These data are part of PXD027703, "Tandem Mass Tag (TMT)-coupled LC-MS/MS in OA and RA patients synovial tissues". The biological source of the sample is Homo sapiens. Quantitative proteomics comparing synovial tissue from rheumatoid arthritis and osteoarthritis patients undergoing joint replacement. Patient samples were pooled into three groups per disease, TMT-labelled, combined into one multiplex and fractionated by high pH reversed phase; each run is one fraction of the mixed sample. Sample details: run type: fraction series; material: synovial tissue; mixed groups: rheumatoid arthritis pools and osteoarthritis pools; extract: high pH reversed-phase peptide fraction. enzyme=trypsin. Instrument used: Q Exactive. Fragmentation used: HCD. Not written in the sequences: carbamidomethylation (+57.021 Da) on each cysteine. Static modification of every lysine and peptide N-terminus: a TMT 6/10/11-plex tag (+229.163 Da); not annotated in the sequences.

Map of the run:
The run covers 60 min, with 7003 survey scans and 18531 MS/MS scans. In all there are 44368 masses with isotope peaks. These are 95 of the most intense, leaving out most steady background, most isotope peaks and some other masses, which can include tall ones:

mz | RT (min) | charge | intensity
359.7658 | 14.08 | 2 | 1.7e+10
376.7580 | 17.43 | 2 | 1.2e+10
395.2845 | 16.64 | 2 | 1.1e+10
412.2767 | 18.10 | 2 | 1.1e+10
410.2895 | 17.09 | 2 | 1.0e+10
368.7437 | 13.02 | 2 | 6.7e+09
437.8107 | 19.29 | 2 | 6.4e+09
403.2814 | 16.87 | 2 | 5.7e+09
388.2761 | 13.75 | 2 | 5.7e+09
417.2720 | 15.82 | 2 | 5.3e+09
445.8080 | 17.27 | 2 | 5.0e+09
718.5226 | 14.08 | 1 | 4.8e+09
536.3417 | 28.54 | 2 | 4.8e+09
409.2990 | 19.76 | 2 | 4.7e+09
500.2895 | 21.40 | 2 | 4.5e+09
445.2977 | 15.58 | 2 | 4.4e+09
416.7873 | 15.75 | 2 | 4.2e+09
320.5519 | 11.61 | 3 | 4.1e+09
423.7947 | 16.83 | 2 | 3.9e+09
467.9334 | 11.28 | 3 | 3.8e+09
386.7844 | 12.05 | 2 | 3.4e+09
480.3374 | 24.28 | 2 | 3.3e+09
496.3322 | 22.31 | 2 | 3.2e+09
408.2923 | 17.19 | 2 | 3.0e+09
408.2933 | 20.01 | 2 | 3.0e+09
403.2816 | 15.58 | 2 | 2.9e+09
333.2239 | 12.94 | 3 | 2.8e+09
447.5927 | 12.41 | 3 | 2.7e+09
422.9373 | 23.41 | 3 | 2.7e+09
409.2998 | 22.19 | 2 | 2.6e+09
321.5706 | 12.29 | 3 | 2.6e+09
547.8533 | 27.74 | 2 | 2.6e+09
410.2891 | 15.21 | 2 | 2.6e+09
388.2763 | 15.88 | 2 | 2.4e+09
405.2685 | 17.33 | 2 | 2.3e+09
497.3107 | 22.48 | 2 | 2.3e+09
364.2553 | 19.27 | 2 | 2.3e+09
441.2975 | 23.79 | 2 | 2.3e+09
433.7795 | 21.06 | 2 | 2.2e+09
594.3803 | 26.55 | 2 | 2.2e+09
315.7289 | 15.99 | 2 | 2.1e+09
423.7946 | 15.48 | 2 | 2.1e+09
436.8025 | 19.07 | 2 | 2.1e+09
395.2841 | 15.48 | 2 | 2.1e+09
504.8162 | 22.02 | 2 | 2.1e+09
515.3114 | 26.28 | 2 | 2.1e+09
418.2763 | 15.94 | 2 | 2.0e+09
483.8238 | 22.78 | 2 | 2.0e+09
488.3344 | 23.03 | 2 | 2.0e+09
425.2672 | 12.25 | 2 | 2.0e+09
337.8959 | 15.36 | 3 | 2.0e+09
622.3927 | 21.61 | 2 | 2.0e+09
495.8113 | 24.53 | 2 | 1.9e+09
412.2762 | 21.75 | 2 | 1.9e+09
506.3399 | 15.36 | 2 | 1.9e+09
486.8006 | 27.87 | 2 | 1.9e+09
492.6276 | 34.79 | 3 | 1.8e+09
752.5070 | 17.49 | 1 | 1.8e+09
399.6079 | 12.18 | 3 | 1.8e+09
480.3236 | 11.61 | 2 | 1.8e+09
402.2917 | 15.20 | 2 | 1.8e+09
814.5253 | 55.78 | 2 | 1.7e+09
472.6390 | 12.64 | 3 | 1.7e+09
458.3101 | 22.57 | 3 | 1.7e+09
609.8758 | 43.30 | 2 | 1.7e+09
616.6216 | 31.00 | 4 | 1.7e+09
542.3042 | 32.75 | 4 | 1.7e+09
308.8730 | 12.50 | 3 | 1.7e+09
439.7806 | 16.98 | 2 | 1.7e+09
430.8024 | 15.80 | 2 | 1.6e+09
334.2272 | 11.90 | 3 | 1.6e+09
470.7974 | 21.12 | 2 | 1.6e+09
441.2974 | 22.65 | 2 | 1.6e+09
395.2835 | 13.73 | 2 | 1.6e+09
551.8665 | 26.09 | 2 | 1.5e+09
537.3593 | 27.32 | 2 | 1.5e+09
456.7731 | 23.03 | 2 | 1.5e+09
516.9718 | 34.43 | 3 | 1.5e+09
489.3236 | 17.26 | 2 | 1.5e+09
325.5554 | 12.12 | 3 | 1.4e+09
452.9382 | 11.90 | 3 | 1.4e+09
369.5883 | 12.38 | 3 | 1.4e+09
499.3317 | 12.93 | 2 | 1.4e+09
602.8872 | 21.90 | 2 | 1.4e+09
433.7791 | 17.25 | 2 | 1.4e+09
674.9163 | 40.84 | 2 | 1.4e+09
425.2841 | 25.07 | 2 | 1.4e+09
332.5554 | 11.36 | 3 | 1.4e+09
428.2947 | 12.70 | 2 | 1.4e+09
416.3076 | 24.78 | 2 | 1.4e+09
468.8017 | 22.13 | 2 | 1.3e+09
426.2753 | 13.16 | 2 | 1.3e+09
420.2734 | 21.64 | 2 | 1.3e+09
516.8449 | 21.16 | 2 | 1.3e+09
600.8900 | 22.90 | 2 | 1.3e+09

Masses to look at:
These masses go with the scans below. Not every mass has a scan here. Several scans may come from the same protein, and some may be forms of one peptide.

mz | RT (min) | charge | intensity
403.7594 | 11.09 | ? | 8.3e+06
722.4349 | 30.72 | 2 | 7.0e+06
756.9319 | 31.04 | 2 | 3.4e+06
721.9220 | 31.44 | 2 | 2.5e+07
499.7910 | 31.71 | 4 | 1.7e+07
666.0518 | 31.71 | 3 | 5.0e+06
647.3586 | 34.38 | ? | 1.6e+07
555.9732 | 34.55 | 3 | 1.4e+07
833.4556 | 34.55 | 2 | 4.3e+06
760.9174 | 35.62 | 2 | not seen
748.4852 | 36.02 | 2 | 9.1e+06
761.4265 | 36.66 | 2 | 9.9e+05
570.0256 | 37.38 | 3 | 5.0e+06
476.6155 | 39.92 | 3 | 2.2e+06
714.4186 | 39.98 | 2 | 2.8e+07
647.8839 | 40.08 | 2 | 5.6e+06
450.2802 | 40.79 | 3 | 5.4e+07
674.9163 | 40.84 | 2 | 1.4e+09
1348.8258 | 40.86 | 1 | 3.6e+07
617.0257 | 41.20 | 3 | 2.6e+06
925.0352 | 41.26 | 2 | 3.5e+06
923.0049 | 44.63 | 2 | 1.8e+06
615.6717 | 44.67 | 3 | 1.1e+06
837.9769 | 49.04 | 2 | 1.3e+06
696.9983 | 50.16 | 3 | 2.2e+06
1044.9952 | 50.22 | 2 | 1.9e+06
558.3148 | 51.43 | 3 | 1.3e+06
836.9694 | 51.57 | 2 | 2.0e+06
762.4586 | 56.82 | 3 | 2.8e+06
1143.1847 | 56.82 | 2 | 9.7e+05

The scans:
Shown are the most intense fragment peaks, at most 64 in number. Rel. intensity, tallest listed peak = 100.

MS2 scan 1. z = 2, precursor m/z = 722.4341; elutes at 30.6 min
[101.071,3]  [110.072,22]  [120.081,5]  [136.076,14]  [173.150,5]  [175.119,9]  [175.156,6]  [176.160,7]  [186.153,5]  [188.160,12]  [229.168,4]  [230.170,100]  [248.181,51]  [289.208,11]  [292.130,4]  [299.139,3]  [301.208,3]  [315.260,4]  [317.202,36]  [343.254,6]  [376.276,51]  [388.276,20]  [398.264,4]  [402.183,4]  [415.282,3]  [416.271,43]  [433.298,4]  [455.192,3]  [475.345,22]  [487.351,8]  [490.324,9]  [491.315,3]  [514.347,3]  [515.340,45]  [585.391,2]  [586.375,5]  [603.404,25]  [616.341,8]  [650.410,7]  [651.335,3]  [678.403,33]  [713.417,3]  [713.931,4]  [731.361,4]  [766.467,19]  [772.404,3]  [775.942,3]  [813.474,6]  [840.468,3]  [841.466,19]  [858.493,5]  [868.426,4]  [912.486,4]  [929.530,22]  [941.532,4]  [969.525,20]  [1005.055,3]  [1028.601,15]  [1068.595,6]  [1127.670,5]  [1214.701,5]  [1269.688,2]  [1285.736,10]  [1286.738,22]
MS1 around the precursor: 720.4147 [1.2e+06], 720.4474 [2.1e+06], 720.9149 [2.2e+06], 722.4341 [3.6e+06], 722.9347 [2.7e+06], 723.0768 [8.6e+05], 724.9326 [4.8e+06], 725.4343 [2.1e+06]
Top hit: SVVYYQVK
ID confidence: confident
From: Dedicator of cytokinesis protein 2 (DOCK2, Q92608) (or a close relative)
Peak labels:
ion	m/z
imm Q	101.071
imm Y	136.076
cleaved tag	230.170
a(1)	289.208
internal YQ	292.130
b(1)	317.202
y(1)	376.276
a(2)	388.276
b(2)-H2O	398.264
b(2)	416.271
internal YYQ	455.192
y(2)	475.345
b(3)	515.340
y(3)-H2O	585.391
y(3)-NH3	586.375
y(3)	603.404
a(4)	650.410
b(4)	678.403
y(4)	766.467
a(5)	813.474
b(5)	841.466
y(5)	929.530
a(6)	941.532
b(6)	969.525
y(6)	1028.601
b(7)	1068.595
y(7)	1127.670

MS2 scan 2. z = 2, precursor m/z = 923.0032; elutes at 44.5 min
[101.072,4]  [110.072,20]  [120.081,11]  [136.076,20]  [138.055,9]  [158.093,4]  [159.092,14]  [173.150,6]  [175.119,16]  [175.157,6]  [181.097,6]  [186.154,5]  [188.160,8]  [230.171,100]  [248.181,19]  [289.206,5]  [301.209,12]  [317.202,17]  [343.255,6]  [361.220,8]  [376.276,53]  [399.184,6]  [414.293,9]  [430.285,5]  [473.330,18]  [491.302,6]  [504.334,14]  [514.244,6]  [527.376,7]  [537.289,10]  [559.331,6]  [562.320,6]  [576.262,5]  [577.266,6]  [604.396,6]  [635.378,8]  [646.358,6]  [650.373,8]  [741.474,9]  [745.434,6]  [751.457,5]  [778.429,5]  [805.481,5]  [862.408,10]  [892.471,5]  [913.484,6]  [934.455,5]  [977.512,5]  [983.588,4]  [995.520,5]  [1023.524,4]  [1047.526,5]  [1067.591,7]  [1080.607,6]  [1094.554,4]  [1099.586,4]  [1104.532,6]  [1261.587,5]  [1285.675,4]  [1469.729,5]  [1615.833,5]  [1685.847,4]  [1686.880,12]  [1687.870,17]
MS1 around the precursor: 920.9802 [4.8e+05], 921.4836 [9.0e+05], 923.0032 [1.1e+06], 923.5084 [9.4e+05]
Top hit: SYGLQGGMAFLDK
ID confidence: confident
From: Atlastin-3 (ATL3, Q6DD88)
Peak labels:
ion	m/z
imm Q	101.072
imm F	120.081
imm Y	136.076
cleaved tag	230.171
a(1)	289.206
b(1)	317.202
y(1)	376.276
y(2)	491.302
b(3)	537.289
y(3)	604.396
y(10)-NH3++	646.358
b(4)	650.373
y(4)	751.457
b(5)	778.429
y(5)-NH3	805.481
b(7)	892.471
a(8)	995.520
b(8)	1023.524
y(8)	1067.591
b(9)	1094.554
b(12)	1469.729

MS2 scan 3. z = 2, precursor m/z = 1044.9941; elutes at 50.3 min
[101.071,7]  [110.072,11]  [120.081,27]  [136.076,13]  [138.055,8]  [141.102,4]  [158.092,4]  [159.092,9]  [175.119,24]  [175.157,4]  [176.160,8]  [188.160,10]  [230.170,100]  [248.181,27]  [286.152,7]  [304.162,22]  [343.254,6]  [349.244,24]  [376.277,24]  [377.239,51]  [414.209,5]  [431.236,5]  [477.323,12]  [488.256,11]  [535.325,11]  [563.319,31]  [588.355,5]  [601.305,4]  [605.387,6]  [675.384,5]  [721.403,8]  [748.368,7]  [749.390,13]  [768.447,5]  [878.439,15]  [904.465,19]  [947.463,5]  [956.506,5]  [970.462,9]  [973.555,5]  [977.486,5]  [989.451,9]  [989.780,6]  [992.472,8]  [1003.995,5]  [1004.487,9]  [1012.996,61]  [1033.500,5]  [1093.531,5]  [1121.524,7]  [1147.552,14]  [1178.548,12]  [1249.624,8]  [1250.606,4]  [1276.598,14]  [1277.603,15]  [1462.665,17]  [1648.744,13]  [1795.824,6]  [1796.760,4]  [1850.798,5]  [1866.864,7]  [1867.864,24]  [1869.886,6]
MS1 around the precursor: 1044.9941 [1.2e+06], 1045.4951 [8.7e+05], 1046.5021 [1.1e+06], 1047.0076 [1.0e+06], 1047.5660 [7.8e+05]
Top hit: FWWENEGVFSM[Oxidation]QQR
ID confidence: confident
From: Myeloperoxidase (MPO, P05164)
Peak labels:
ion	m/z
imm Q	101.071
imm F	120.081
y(1)-NH3	158.092
imm W	159.092
y(1)	175.119
cleaved tag	230.170
y(2)-NH3	286.152
a(1)	349.244
b(1)	377.239
y(3)-NH3	414.209
y(3)	431.236
a(2)	535.325
b(2)	563.319
y(5)-CH4SO	601.305
a(3)	721.403
y(6)-CH4SO	748.368
b(3)	749.390
b(4)	878.439
y(8)-CH4SO	904.465
precursor-CH4SO++	1012.996
y(9)-CH4SO	1033.500
a(6)	1093.531
b(6)	1121.524
y(10)-CH4SO	1147.552
b(7)	1178.548
a(8)	1249.624
y(11)-CH4SO	1276.598
b(8)	1277.603
y(12)-CH4SO	1462.665
y(13)-CH4SO	1648.744

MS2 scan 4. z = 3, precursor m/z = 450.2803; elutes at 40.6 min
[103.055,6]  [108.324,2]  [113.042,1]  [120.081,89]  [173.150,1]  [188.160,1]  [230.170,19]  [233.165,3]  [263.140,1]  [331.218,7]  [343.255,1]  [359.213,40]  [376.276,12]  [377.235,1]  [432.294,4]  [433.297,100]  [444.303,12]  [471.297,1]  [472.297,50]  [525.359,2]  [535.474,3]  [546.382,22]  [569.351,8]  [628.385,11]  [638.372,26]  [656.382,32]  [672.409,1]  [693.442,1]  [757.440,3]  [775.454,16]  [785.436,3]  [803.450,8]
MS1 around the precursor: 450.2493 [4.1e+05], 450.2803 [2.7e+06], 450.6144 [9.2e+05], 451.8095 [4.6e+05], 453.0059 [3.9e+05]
Top hit: ELPSFLGK
ID confidence: confident
From: Protein S100-A4 (S100A4, P26447)
Peak labels:
ion	m/z
imm F	120.081
cleaved tag	230.170
a(1)	331.218
b(1)	359.213
y(1)	376.276
y(2)	433.297
a(2)	444.303
b(2)	472.297
y(3)	546.382
b(3)	569.351
a(4)	628.385
b(4)-H2O	638.372
b(4)	656.382
a(5)	775.454
b(5)-H2O	785.436
b(5)	803.450

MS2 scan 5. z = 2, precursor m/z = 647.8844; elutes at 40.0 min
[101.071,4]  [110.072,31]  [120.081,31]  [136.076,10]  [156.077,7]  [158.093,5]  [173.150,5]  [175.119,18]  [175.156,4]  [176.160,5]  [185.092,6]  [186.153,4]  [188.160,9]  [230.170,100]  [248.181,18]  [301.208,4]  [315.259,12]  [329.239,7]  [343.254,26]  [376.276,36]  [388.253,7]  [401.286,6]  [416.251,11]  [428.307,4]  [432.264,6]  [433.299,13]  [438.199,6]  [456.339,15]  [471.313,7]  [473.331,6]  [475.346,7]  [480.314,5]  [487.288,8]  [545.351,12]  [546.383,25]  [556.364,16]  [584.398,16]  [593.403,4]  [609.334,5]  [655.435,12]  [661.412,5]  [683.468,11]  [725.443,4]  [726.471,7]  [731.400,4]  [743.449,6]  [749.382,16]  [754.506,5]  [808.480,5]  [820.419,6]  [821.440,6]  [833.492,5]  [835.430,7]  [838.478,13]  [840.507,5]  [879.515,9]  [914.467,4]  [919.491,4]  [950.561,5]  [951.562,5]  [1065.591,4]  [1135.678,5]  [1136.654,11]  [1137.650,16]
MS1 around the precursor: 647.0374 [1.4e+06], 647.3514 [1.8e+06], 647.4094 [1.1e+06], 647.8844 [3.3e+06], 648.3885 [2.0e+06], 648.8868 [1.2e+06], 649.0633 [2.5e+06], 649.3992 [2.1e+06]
Top hit: WAFDAVK
ID confidence: confident
From: Protein AMBP (AMBP, P02760)
Peak labels:
ion	m/z
imm F	120.081
cleaved tag	230.170
y(1)	376.276
a(1)	388.253
b(1)	416.251
y(2)	475.346
b(2)	487.288
y(3)	546.383
y(4)	661.412
b(4)	749.382
y(5)	808.480
b(5)	820.419
y(6)	879.515
b(6)	919.491

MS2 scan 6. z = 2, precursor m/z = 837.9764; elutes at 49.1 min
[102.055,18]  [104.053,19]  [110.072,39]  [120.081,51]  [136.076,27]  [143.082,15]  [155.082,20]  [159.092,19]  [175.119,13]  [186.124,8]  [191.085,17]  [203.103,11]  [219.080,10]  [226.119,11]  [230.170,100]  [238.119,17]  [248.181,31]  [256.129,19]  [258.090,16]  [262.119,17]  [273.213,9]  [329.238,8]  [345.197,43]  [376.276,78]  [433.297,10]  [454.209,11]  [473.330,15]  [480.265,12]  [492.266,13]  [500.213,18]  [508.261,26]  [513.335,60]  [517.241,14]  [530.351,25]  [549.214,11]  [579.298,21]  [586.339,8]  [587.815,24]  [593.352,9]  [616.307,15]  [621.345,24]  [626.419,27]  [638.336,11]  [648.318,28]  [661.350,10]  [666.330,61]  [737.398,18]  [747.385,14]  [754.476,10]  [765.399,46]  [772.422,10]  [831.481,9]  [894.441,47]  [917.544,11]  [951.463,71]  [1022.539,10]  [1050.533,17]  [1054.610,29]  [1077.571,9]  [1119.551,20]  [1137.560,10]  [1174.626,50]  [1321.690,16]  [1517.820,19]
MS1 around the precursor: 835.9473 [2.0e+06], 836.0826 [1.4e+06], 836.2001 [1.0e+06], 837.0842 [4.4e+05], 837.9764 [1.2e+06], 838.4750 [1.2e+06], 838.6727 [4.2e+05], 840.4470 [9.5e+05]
Top hit: DYLPLVLGPTAMR
ID confidence: fairly confident
From: Myeloperoxidase (MPO, P05164)
Peak labels:
ion	m/z
imm M	104.053
imm Y	136.076
y(1)	175.119
cleaved tag	230.170
b(1)	345.197
a(2)	480.265
b(2)	508.261
a(3)	593.352
b(3)	621.345
b(5)	831.481
y(10)	1054.610

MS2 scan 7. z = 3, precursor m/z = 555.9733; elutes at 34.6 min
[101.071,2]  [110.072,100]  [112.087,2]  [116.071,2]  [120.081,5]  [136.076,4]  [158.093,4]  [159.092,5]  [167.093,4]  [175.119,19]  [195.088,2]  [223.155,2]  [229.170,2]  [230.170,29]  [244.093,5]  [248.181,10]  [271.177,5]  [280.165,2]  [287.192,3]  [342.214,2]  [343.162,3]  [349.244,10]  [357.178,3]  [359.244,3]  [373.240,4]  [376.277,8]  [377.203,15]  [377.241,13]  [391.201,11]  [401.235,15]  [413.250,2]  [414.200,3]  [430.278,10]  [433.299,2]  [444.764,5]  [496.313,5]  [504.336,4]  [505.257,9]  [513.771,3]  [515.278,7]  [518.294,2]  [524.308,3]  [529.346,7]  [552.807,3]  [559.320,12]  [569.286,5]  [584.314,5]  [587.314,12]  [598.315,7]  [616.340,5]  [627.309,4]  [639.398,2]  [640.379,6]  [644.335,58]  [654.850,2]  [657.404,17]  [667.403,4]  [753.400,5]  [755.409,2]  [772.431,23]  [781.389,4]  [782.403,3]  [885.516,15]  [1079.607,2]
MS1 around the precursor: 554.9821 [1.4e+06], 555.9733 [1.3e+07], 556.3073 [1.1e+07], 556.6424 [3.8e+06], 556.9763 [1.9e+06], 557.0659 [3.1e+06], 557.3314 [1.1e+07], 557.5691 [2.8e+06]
Top hit: GNWGHLDQVAALR
ID confidence: confident
From: Liver carboxylesterase 1 (CES1, P23141)
Peak labels:
ion	m/z
imm Q	101.071
imm H	110.072
imm R-NH3	112.087
y(1)-NH3	158.093
imm W	159.092
internal GH-CO	167.093
y(1)	175.119
internal GH	195.088
cleaved tag	230.170
internal DQ	244.093
y(2)-NH3	271.177
b(1)	287.192
y(3)-NH3	342.214
internal DQV	343.162
internal LDQ	357.178
y(3)	359.244
a(2)	373.240
b(5)++	391.201
b(2)	401.235
y(4)-NH3	413.250
internal DQVA	414.200
y(4)	430.278
b(7)++	505.257
y(5)	529.346
a(3)	559.320
b(8)++	569.286
b(3)	587.314
a(4)	616.340
b(4)-NH3	627.309
y(6)-NH3	640.379
b(4)	644.335
y(6)	657.404
a(5)	753.400
y(7)-NH3	755.409
y(7)	772.431
b(5)	781.389
y(8)	885.516

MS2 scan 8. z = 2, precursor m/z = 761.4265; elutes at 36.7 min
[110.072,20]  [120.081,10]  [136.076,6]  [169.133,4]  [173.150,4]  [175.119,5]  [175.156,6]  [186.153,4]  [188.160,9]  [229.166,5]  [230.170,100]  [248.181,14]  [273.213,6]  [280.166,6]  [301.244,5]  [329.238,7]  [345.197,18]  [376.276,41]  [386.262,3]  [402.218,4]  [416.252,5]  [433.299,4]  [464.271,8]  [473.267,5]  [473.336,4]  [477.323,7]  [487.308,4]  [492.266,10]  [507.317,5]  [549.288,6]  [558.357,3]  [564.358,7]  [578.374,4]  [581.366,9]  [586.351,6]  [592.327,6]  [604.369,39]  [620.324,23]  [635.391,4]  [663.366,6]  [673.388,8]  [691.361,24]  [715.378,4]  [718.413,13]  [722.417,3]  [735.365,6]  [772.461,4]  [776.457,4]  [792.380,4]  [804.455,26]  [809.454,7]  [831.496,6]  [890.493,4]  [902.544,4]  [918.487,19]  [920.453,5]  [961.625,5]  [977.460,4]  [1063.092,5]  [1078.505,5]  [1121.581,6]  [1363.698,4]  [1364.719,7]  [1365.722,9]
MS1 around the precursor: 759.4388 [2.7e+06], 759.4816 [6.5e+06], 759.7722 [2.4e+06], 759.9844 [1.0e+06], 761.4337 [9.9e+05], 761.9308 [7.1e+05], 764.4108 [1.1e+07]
Top hit: DFQALNPMK
ID confidence: confident
From: Maleylacetoacetate isomerase (GSTZ1, O43708)
Peak labels:
ion	m/z
imm F	120.081
cleaved tag	230.170
b(1)	345.197
y(1)	376.276
y(5)++	416.252
a(2)	464.271
b(2)	492.266
y(2)	507.317
a(3)	592.327
y(3)	604.369
b(3)	620.324
a(4)	663.366
b(4)	691.361
y(4)	718.413
y(5)	831.496
a(6)	890.493
b(6)	918.487

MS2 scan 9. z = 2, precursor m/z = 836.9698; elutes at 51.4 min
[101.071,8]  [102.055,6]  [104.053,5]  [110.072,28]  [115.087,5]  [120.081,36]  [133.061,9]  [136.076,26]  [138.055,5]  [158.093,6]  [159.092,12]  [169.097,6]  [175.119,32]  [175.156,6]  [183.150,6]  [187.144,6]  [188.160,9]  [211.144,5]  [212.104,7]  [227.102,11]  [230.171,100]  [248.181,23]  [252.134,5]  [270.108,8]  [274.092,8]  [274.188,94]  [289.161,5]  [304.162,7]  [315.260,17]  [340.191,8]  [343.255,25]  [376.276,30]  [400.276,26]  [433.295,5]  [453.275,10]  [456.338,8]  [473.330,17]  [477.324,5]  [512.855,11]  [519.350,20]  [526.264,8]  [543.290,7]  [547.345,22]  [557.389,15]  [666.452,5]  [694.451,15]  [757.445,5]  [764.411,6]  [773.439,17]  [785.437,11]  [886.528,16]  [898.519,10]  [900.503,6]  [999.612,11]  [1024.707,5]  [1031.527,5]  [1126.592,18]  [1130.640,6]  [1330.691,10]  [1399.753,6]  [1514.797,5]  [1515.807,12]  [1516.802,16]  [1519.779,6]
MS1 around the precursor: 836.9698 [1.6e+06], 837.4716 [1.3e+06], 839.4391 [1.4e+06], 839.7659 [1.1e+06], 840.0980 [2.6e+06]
Top hit: LGFPEIIMPGDVR
ID confidence: confident
From: Dedicator of cytokinesis protein 2 (DOCK2, Q92608)
Peak labels:
ion	m/z
imm E	102.055
imm M	104.053
imm F	120.081
y(1)-NH3	158.093
y(1)	175.119
internal PE	227.102
cleaved tag	230.171
internal PGD	270.108
y(2)	274.188
a(1)	315.260
b(1)	343.255
b(2)	400.276
internal PEII	453.275
a(3)	519.350
y(5)-NH3	526.264
y(5)	543.290
b(3)	547.345
b(5)	773.439
b(6)	886.528
y(8)	900.503
b(7)	999.612
y(10)	1126.592
b(8)	1130.640
y(12)	1330.691
b(11)	1399.753

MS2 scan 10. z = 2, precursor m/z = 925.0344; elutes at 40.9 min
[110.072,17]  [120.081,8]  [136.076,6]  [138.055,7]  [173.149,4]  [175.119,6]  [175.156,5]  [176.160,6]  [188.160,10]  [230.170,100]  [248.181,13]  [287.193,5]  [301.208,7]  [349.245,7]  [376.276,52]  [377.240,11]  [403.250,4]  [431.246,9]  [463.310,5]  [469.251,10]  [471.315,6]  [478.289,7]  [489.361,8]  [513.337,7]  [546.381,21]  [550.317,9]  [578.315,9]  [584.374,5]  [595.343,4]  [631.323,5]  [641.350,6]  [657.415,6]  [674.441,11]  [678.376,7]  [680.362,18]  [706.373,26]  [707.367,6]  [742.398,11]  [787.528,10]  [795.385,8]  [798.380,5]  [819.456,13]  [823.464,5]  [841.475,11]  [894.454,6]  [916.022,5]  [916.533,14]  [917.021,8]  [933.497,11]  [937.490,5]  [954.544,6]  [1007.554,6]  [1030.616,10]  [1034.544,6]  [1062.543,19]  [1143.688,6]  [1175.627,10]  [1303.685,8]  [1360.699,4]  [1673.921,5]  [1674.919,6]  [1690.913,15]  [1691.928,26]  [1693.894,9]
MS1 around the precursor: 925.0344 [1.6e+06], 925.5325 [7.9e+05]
Top hit: GGSFQLNELQGLK
ID confidence: confident
From: Lactotransferrin (LTF, P02788)
Peak labels:
ion	m/z
imm F	120.081
cleaved tag	230.170
b(1)	287.193
y(1)	376.276
a(3)	403.250
b(3)	431.246
y(2)	489.361
y(3)	546.381
a(4)	550.317
b(4)	578.315
y(4)-NH3	657.415
y(4)	674.441
a(5)	678.376
b(5)	706.373
y(5)	787.528
b(6)	819.456
precursor-H2O++	916.022
b(7)	933.497
y(7)	1030.616
a(8)	1034.544
b(8)	1062.543
y(8)	1143.688
b(9)	1175.627
b(10)	1303.685
b(11)	1360.699

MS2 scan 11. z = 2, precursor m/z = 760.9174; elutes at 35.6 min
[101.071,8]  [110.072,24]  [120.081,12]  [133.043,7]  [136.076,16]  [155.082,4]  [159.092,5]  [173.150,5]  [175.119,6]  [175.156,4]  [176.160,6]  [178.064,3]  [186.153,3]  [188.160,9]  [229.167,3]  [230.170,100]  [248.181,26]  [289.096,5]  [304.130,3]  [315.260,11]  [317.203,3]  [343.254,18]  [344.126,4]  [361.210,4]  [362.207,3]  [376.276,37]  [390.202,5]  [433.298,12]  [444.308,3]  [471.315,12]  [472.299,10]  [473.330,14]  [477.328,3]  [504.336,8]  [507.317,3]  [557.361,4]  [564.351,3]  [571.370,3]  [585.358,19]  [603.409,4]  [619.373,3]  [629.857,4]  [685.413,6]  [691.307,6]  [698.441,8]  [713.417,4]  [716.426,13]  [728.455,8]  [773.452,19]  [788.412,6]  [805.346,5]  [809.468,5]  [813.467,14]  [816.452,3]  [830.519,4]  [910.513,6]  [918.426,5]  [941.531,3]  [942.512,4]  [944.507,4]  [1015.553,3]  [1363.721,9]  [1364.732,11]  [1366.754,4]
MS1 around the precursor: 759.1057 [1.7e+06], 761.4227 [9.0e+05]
Top hit: CWDNLVQK
ID confidence: fairly confident
From: Dystrophin (DMD, P11532)
Peak labels:
ion	m/z
imm Q	101.071
imm C(cam)	133.043
imm W	159.092
cleaved tag	230.170
a(1)	362.207
y(1)	376.276
b(1)	390.202
y(2)	504.336
y(3)	603.409
b(3)	691.307
b(4)	805.346
y(5)	830.519
b(5)	918.426

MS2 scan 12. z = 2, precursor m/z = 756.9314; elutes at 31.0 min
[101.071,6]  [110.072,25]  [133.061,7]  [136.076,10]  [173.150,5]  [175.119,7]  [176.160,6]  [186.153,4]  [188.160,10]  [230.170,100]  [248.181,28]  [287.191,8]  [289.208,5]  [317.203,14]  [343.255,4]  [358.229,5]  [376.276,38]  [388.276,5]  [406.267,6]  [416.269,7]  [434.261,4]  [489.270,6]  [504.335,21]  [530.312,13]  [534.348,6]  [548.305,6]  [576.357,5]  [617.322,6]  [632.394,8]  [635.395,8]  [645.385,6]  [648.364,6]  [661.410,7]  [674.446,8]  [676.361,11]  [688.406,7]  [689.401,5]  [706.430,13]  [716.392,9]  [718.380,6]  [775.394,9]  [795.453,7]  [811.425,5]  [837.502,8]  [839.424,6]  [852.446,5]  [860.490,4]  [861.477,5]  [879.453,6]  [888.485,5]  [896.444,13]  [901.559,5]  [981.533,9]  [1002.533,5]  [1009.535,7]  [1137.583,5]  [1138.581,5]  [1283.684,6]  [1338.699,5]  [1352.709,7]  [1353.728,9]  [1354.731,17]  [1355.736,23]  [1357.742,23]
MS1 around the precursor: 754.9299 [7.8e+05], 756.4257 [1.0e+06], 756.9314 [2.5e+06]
Top hit: GFGGQYGIQK
ID confidence: confident
From: Hematopoietic lineage cell-specific protein (HCLS1, P14317)
Peak labels:
ion	m/z
imm Q	101.071
imm Y	136.076
cleaved tag	230.170
b(1)	287.191
y(1)	376.276
a(2)	406.267
b(2)	434.261
y(2)	504.335
b(4)	548.305
a(5)	648.364
y(4)	674.446
b(5)	676.361
a(6)	811.425
y(5)	837.502
b(6)	839.424
b(7)	896.444
a(8)	981.533
b(8)	1009.535
b(9)	1137.583
b(9) isotope	1138.581

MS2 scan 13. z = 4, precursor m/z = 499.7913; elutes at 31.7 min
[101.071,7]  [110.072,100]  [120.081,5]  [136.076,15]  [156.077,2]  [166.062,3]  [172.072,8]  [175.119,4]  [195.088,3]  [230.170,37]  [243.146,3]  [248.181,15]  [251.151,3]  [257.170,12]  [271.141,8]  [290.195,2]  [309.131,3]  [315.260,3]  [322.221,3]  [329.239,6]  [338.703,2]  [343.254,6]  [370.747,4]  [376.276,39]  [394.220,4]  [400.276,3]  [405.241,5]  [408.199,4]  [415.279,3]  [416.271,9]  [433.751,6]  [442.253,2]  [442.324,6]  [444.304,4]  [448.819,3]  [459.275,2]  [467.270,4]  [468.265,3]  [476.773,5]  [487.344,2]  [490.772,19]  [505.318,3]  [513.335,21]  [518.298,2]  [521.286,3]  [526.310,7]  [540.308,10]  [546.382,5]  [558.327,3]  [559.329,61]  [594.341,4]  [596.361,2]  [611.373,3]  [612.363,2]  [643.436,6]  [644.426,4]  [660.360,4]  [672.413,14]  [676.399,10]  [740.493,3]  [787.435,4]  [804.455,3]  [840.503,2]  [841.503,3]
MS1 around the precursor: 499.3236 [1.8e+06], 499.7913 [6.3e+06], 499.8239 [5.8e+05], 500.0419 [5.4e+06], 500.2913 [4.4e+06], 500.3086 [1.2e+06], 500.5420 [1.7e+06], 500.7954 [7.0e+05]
Top hit: LTDIHGNVLQYHK
ID confidence: confident
From: 3'(2'),5'-bisphosphate nucleotidase 1 (BPNT1, O95861)
Peak labels:
ion	m/z
imm Q	101.071
imm H	110.072
imm Y	136.076
internal GN	172.072
internal HG	195.088
cleaved tag	230.170
internal IH	251.151
y(2)++	257.170
internal GNV	271.141
internal HGN	309.131
a(1)	315.260
y(3)++	338.703
b(1)	343.254
y(1)	376.276
y(4)-NH3++	394.220
b(5)++	405.241
internal HGNV	408.199
b(6)++	433.751
y(9)+++	442.253
b(2)	444.304
y(5)++	459.275
b(7)++	490.772
y(2)	513.335
b(8)++	540.308
b(3)	559.329
y(8)++	594.341
b(4)	672.413
y(3)	676.399
y(4)-NH3	787.435
y(4)	804.455

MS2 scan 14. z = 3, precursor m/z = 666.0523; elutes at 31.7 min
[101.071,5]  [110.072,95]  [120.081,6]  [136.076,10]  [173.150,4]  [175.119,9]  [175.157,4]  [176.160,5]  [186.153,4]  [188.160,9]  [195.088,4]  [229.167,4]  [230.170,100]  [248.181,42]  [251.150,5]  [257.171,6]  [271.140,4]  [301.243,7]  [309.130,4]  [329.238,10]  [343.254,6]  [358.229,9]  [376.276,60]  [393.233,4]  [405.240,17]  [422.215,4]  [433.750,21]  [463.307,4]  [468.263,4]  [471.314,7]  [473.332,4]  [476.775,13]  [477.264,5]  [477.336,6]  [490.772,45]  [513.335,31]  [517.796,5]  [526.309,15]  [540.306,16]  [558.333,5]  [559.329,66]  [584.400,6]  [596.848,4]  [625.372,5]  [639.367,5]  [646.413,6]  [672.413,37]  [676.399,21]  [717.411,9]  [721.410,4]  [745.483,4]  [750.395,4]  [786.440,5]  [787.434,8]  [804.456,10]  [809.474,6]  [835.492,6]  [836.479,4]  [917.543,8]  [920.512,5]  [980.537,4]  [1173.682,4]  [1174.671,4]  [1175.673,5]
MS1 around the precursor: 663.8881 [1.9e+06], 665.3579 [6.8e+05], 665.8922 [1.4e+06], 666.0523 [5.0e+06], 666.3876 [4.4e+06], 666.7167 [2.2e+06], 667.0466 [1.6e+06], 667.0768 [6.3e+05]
Same neutral mass as scan 13, at another charge and at about the same time. The peaks in common include scan 13's b(6)++, b(7)++, b(8)++, y(1), y(2), y(2)++, y(3) and y(4).
Top hit: LTDIHGNVLQYHK
ID confidence: confident
From: 3'(2'),5'-bisphosphate nucleotidase 1 (BPNT1, O95861)
Peak labels:
ion	m/z
imm Q	101.071
imm H	110.072
imm Y	136.076
internal HG	195.088
cleaved tag	230.170
internal IH	251.150
y(2)++	257.171
internal GNV	271.140
internal HGN	309.130
b(1)	343.254
y(1)	376.276
b(5)++	405.240
internal IHGN	422.215
b(6)++	433.750
b(7)++	490.772
y(2)	513.335
b(8)++	540.306
b(3)	559.329
b(9)++	596.848
b(4)	672.413
y(3)	676.399
y(4)-NH3	787.434
y(4)	804.456
b(5)	809.474
y(5)	917.543
b(7)	980.537
b(9)-H2O	1174.671
b(9)-NH3	1175.673

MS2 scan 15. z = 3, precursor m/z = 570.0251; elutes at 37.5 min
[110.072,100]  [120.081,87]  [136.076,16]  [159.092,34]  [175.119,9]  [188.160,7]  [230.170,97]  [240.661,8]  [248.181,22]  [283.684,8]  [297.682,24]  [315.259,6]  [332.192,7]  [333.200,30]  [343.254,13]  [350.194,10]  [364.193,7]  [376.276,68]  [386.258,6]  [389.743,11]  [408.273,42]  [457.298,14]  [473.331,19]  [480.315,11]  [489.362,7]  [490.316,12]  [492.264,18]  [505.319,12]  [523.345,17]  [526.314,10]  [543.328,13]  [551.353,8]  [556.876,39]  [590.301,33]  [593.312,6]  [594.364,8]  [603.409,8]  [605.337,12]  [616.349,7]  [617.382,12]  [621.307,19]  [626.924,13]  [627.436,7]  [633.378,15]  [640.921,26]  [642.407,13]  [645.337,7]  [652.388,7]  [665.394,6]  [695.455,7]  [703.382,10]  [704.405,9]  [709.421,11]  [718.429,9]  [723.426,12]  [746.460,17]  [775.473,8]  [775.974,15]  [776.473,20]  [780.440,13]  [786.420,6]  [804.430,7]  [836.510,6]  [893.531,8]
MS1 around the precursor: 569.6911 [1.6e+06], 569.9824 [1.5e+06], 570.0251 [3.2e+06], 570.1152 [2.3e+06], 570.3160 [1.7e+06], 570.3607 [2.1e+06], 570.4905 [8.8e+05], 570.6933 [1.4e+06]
Top hit: LKDIAGEFK
ID confidence: confident
From: Atlastin-3 (ATL3, Q6DD88)
Peak labels:
ion	m/z
imm F	120.081
cleaved tag	230.170
a(1)	315.259
b(1)	343.254
y(1)	376.276
b(3)++	408.273
y(2)	523.345
y(3)	652.388
y(5)	780.440
y(6)	893.531

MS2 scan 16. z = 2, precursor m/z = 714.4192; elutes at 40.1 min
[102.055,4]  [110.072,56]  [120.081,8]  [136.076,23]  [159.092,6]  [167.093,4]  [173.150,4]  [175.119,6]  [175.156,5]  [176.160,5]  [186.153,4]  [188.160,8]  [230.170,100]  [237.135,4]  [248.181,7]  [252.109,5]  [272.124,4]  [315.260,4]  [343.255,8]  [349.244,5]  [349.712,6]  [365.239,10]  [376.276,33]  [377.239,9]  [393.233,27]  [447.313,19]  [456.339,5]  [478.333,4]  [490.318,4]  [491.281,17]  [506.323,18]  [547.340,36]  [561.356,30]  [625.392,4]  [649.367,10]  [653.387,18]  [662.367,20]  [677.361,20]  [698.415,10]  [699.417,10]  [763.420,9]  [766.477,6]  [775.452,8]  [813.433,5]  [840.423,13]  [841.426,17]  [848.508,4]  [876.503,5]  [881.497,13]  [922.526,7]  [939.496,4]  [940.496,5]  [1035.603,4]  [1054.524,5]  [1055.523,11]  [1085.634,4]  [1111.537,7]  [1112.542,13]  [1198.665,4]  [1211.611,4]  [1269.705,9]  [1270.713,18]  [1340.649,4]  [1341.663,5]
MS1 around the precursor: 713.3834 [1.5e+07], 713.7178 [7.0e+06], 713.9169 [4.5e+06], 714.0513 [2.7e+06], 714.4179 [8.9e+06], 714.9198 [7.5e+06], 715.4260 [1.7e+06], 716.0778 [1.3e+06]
Top hit: YLFLN[Deamidated]GNK
ID confidence: confident
From: Leucine-rich alpha-2-glycoprotein (LRG1, P02750)
Peak labels:
ion	m/z
imm F	120.081
imm Y	136.076
cleaved tag	230.170
a(1)	365.239
y(1)	376.276
b(1)	393.233
y(2)	490.318
b(2)	506.323
y(3)	547.340
a(3)	625.392
b(3)	653.387
y(4)	662.367
b(4)	766.477
y(5)	775.452
b(5)	881.497
y(6)	922.526
y(7)	1035.603

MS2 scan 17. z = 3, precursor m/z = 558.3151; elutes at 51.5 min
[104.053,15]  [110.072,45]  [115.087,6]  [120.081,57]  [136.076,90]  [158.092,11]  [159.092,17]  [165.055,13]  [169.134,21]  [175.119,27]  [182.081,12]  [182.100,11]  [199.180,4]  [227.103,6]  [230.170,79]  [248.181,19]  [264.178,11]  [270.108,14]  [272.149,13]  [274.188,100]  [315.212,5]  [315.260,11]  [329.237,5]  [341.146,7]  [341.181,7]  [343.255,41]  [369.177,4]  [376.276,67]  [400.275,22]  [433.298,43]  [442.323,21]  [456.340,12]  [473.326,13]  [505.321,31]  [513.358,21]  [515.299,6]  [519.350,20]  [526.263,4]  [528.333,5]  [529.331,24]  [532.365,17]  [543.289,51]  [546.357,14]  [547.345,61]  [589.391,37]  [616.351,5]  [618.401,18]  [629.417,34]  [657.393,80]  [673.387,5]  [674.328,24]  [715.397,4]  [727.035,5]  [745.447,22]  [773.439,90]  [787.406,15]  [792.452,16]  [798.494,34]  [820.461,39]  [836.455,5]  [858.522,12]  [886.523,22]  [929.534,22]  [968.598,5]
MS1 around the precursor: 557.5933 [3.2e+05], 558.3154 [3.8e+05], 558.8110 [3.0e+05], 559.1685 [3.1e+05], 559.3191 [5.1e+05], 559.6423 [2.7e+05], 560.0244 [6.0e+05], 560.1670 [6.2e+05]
Same neutral mass as scan 9, in a different charge state and at about the same time. The peaks in common include that scan's b(1), b(2), b(3), b(5), b(6), y(1), y(2) and y(5).
Top hit: LGFPEIIMPGDVR
ID confidence: confident
From: Dedicator of cytokinesis protein 2 (DOCK2, Q92608)
Peak labels:
ion	m/z
imm M	104.053
imm F	120.081
y(1)-NH3	158.092
y(1)	175.119
cleaved tag	230.170
internal PGD	270.108
y(5)++	272.149
y(2)	274.188
a(1)	315.260
b(1)	343.255
internal PGDV	369.177
b(2)	400.275
a(3)	519.350
y(5)-NH3	526.263
b(3)-H2O	529.331
y(5)	543.289
b(3)	547.345
y(6)	674.328
a(5)	745.447
b(5)	773.439
y(7)	787.406
b(6)	886.523

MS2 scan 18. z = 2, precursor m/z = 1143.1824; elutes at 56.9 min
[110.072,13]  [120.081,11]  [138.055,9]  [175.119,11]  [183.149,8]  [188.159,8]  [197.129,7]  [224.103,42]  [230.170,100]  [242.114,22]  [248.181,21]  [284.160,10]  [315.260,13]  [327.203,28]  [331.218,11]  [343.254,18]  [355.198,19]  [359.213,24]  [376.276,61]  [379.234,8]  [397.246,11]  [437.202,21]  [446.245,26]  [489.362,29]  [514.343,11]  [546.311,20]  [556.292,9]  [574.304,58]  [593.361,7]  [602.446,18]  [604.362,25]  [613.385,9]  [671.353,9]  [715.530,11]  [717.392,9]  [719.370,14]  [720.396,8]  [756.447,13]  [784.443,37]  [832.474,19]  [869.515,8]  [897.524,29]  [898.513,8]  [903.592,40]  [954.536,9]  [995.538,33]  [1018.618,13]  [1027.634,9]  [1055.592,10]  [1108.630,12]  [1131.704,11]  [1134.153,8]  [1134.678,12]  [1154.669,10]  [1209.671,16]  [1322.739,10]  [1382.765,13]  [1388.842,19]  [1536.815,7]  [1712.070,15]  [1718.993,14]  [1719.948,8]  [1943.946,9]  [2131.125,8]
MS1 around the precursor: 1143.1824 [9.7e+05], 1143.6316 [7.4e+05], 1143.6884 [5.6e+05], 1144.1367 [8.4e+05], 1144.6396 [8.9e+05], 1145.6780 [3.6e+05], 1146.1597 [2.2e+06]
Top hit: ESQPLLGTVIDGMLLLK
ID confidence: confident
From: Liver carboxylesterase 1 (CES1, P23141)
Peak labels:
ion	m/z
cleaved tag	230.170
a(1)	331.218
b(1)	359.213
y(1)	376.276
b(2)	446.245
y(2)	489.362
a(3)	546.311
b(3)-H2O	556.292
b(3)	574.304
y(3)	602.446
b(4)	671.353
y(4)	715.530
a(5)	756.447
b(5)	784.443
b(6)	897.524
y(6)	903.592
y(7)	1018.618
b(8)	1055.592
y(8)	1131.704
precursor-NH3++	1134.678
b(9)	1154.669
b(11)	1382.765
y(11)	1388.842
y(14)	1712.070

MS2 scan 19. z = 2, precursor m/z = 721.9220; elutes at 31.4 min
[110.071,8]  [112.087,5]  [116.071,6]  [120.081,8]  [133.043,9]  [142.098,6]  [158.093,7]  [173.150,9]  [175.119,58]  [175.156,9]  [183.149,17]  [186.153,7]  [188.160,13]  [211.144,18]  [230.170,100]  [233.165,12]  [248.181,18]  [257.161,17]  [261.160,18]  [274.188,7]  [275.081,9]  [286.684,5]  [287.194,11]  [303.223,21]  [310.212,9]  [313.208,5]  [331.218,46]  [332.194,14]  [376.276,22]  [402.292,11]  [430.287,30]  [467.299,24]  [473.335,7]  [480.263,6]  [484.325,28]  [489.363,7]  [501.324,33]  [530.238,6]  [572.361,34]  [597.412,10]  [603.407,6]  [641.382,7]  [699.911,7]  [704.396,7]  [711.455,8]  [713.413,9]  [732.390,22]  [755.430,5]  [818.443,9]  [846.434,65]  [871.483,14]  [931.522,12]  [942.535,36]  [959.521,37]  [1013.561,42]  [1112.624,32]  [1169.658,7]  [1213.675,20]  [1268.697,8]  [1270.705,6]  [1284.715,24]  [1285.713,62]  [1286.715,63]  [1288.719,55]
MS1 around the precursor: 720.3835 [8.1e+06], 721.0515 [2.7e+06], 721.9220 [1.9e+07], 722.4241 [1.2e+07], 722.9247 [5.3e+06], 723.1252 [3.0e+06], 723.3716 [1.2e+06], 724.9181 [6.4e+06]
Top hit: TVAACNLPIVR
ID confidence: confident
From: Protein AMBP (AMBP, P02760)
Peak labels:
ion	m/z
imm R-NH3	112.087
imm C(cam)	133.043
y(1)-NH3	158.093
y(1)	175.119
internal LP-CO	183.149
internal LP	211.144
cleaved tag	230.170
y(2)-NH3	257.161
y(2)	274.188
internal CN	275.081
a(1)	303.223
internal PIV	310.212
b(1)	331.218
a(2)	402.292
b(2)	430.287
y(4)-NH3	467.299
y(4)	484.325
b(3)	501.324
b(4)	572.361
y(5)	597.412
a(5)	704.396
y(6)	711.455
precursor-NH3++	713.413
b(5)	732.390
a(6)	818.443
b(6)	846.434
y(7)	871.483
a(7)	931.522
b(7)	959.521
y(9)	1013.561
y(10)	1112.624
b(9)	1169.658

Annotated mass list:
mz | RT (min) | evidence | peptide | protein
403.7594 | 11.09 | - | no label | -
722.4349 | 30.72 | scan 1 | SVVYYQVK | DOCK2 (or a close relative)
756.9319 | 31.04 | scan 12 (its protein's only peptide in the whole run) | GFGGQYGIQK | HCLS1 (rests on one peptide)
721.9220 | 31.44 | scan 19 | TVAACNLPIVR | AMBP
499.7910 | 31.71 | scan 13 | LTDIHGNVLQYHK | BPNT1
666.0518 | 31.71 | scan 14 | LTDIHGNVLQYHK | BPNT1
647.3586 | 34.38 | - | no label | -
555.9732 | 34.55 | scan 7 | GNWGHLDQVAALR | CES1
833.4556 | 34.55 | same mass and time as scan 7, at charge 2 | GNWGHLDQVAALR | CES1
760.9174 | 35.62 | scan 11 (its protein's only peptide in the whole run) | CWDNLVQK | DMD (rests on one peptide)
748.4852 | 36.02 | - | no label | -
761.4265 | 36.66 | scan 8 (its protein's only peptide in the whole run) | DFQALNPMK | GSTZ1 (rests on one peptide)
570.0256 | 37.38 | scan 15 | LKDIAGEFK | ATL3
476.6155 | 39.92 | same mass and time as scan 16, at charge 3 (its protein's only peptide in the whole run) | YLFLN[Deamidated]GNK | LRG1 (rests on one peptide)
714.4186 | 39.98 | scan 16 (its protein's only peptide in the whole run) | YLFLN[Deamidated]GNK | LRG1 (rests on one peptide)
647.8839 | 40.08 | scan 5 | WAFDAVK | AMBP
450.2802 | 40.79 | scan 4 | ELPSFLGK | S100A4
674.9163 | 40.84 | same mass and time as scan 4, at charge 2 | ELPSFLGK | S100A4
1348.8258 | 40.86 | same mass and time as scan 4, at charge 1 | ELPSFLGK | S100A4
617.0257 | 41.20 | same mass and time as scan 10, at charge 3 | GGSFQLNELQGLK | LTF
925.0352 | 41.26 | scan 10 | GGSFQLNELQGLK | LTF
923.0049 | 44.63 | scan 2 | SYGLQGGMAFLDK | ATL3
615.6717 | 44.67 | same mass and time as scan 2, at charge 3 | SYGLQGGMAFLDK | ATL3
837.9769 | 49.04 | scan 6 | DYLPLVLGPTAMR | MPO
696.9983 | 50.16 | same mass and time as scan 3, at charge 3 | FWWENEGVFSM[Oxidation]QQR | MPO
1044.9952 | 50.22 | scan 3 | FWWENEGVFSM[Oxidation]QQR | MPO
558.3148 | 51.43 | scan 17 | LGFPEIIMPGDVR | DOCK2
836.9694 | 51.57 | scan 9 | LGFPEIIMPGDVR | DOCK2
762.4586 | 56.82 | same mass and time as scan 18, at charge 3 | ESQPLLGTVIDGMLLLK | CES1
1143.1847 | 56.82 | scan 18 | ESQPLLGTVIDGMLLLK | CES1

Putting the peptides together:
- Scans 1, 9 and 17: 2 peptides of Dedicator of cytokinesis protein 2 (DOCK2, Q92608). These scans cover residues 411-423 and 478-485 of its 1830 residues. 1 of the peptides could also come from a close relative.
- Scans 2 and 15: 2 peptides of Atlastin-3 (ATL3, Q6DD88). These scans cover residues 222-234 and 282-290 of its 541 residues.
- Scans 3 and 6: 2 peptides of Myeloperoxidase (MPO, P05164). These scans cover residues 461-473 and 678-691 of its 745 residues.
- Scans 5 and 19: 2 peptides of Protein AMBP (AMBP, P02760). These scans cover residues 283-293 and 303-309 of its 352 residues.
- Scans 7 and 18: 2 peptides of Liver carboxylesterase 1 (CES1, P23141). These scans cover residues 187-199 and 314-330 of its 567 residues.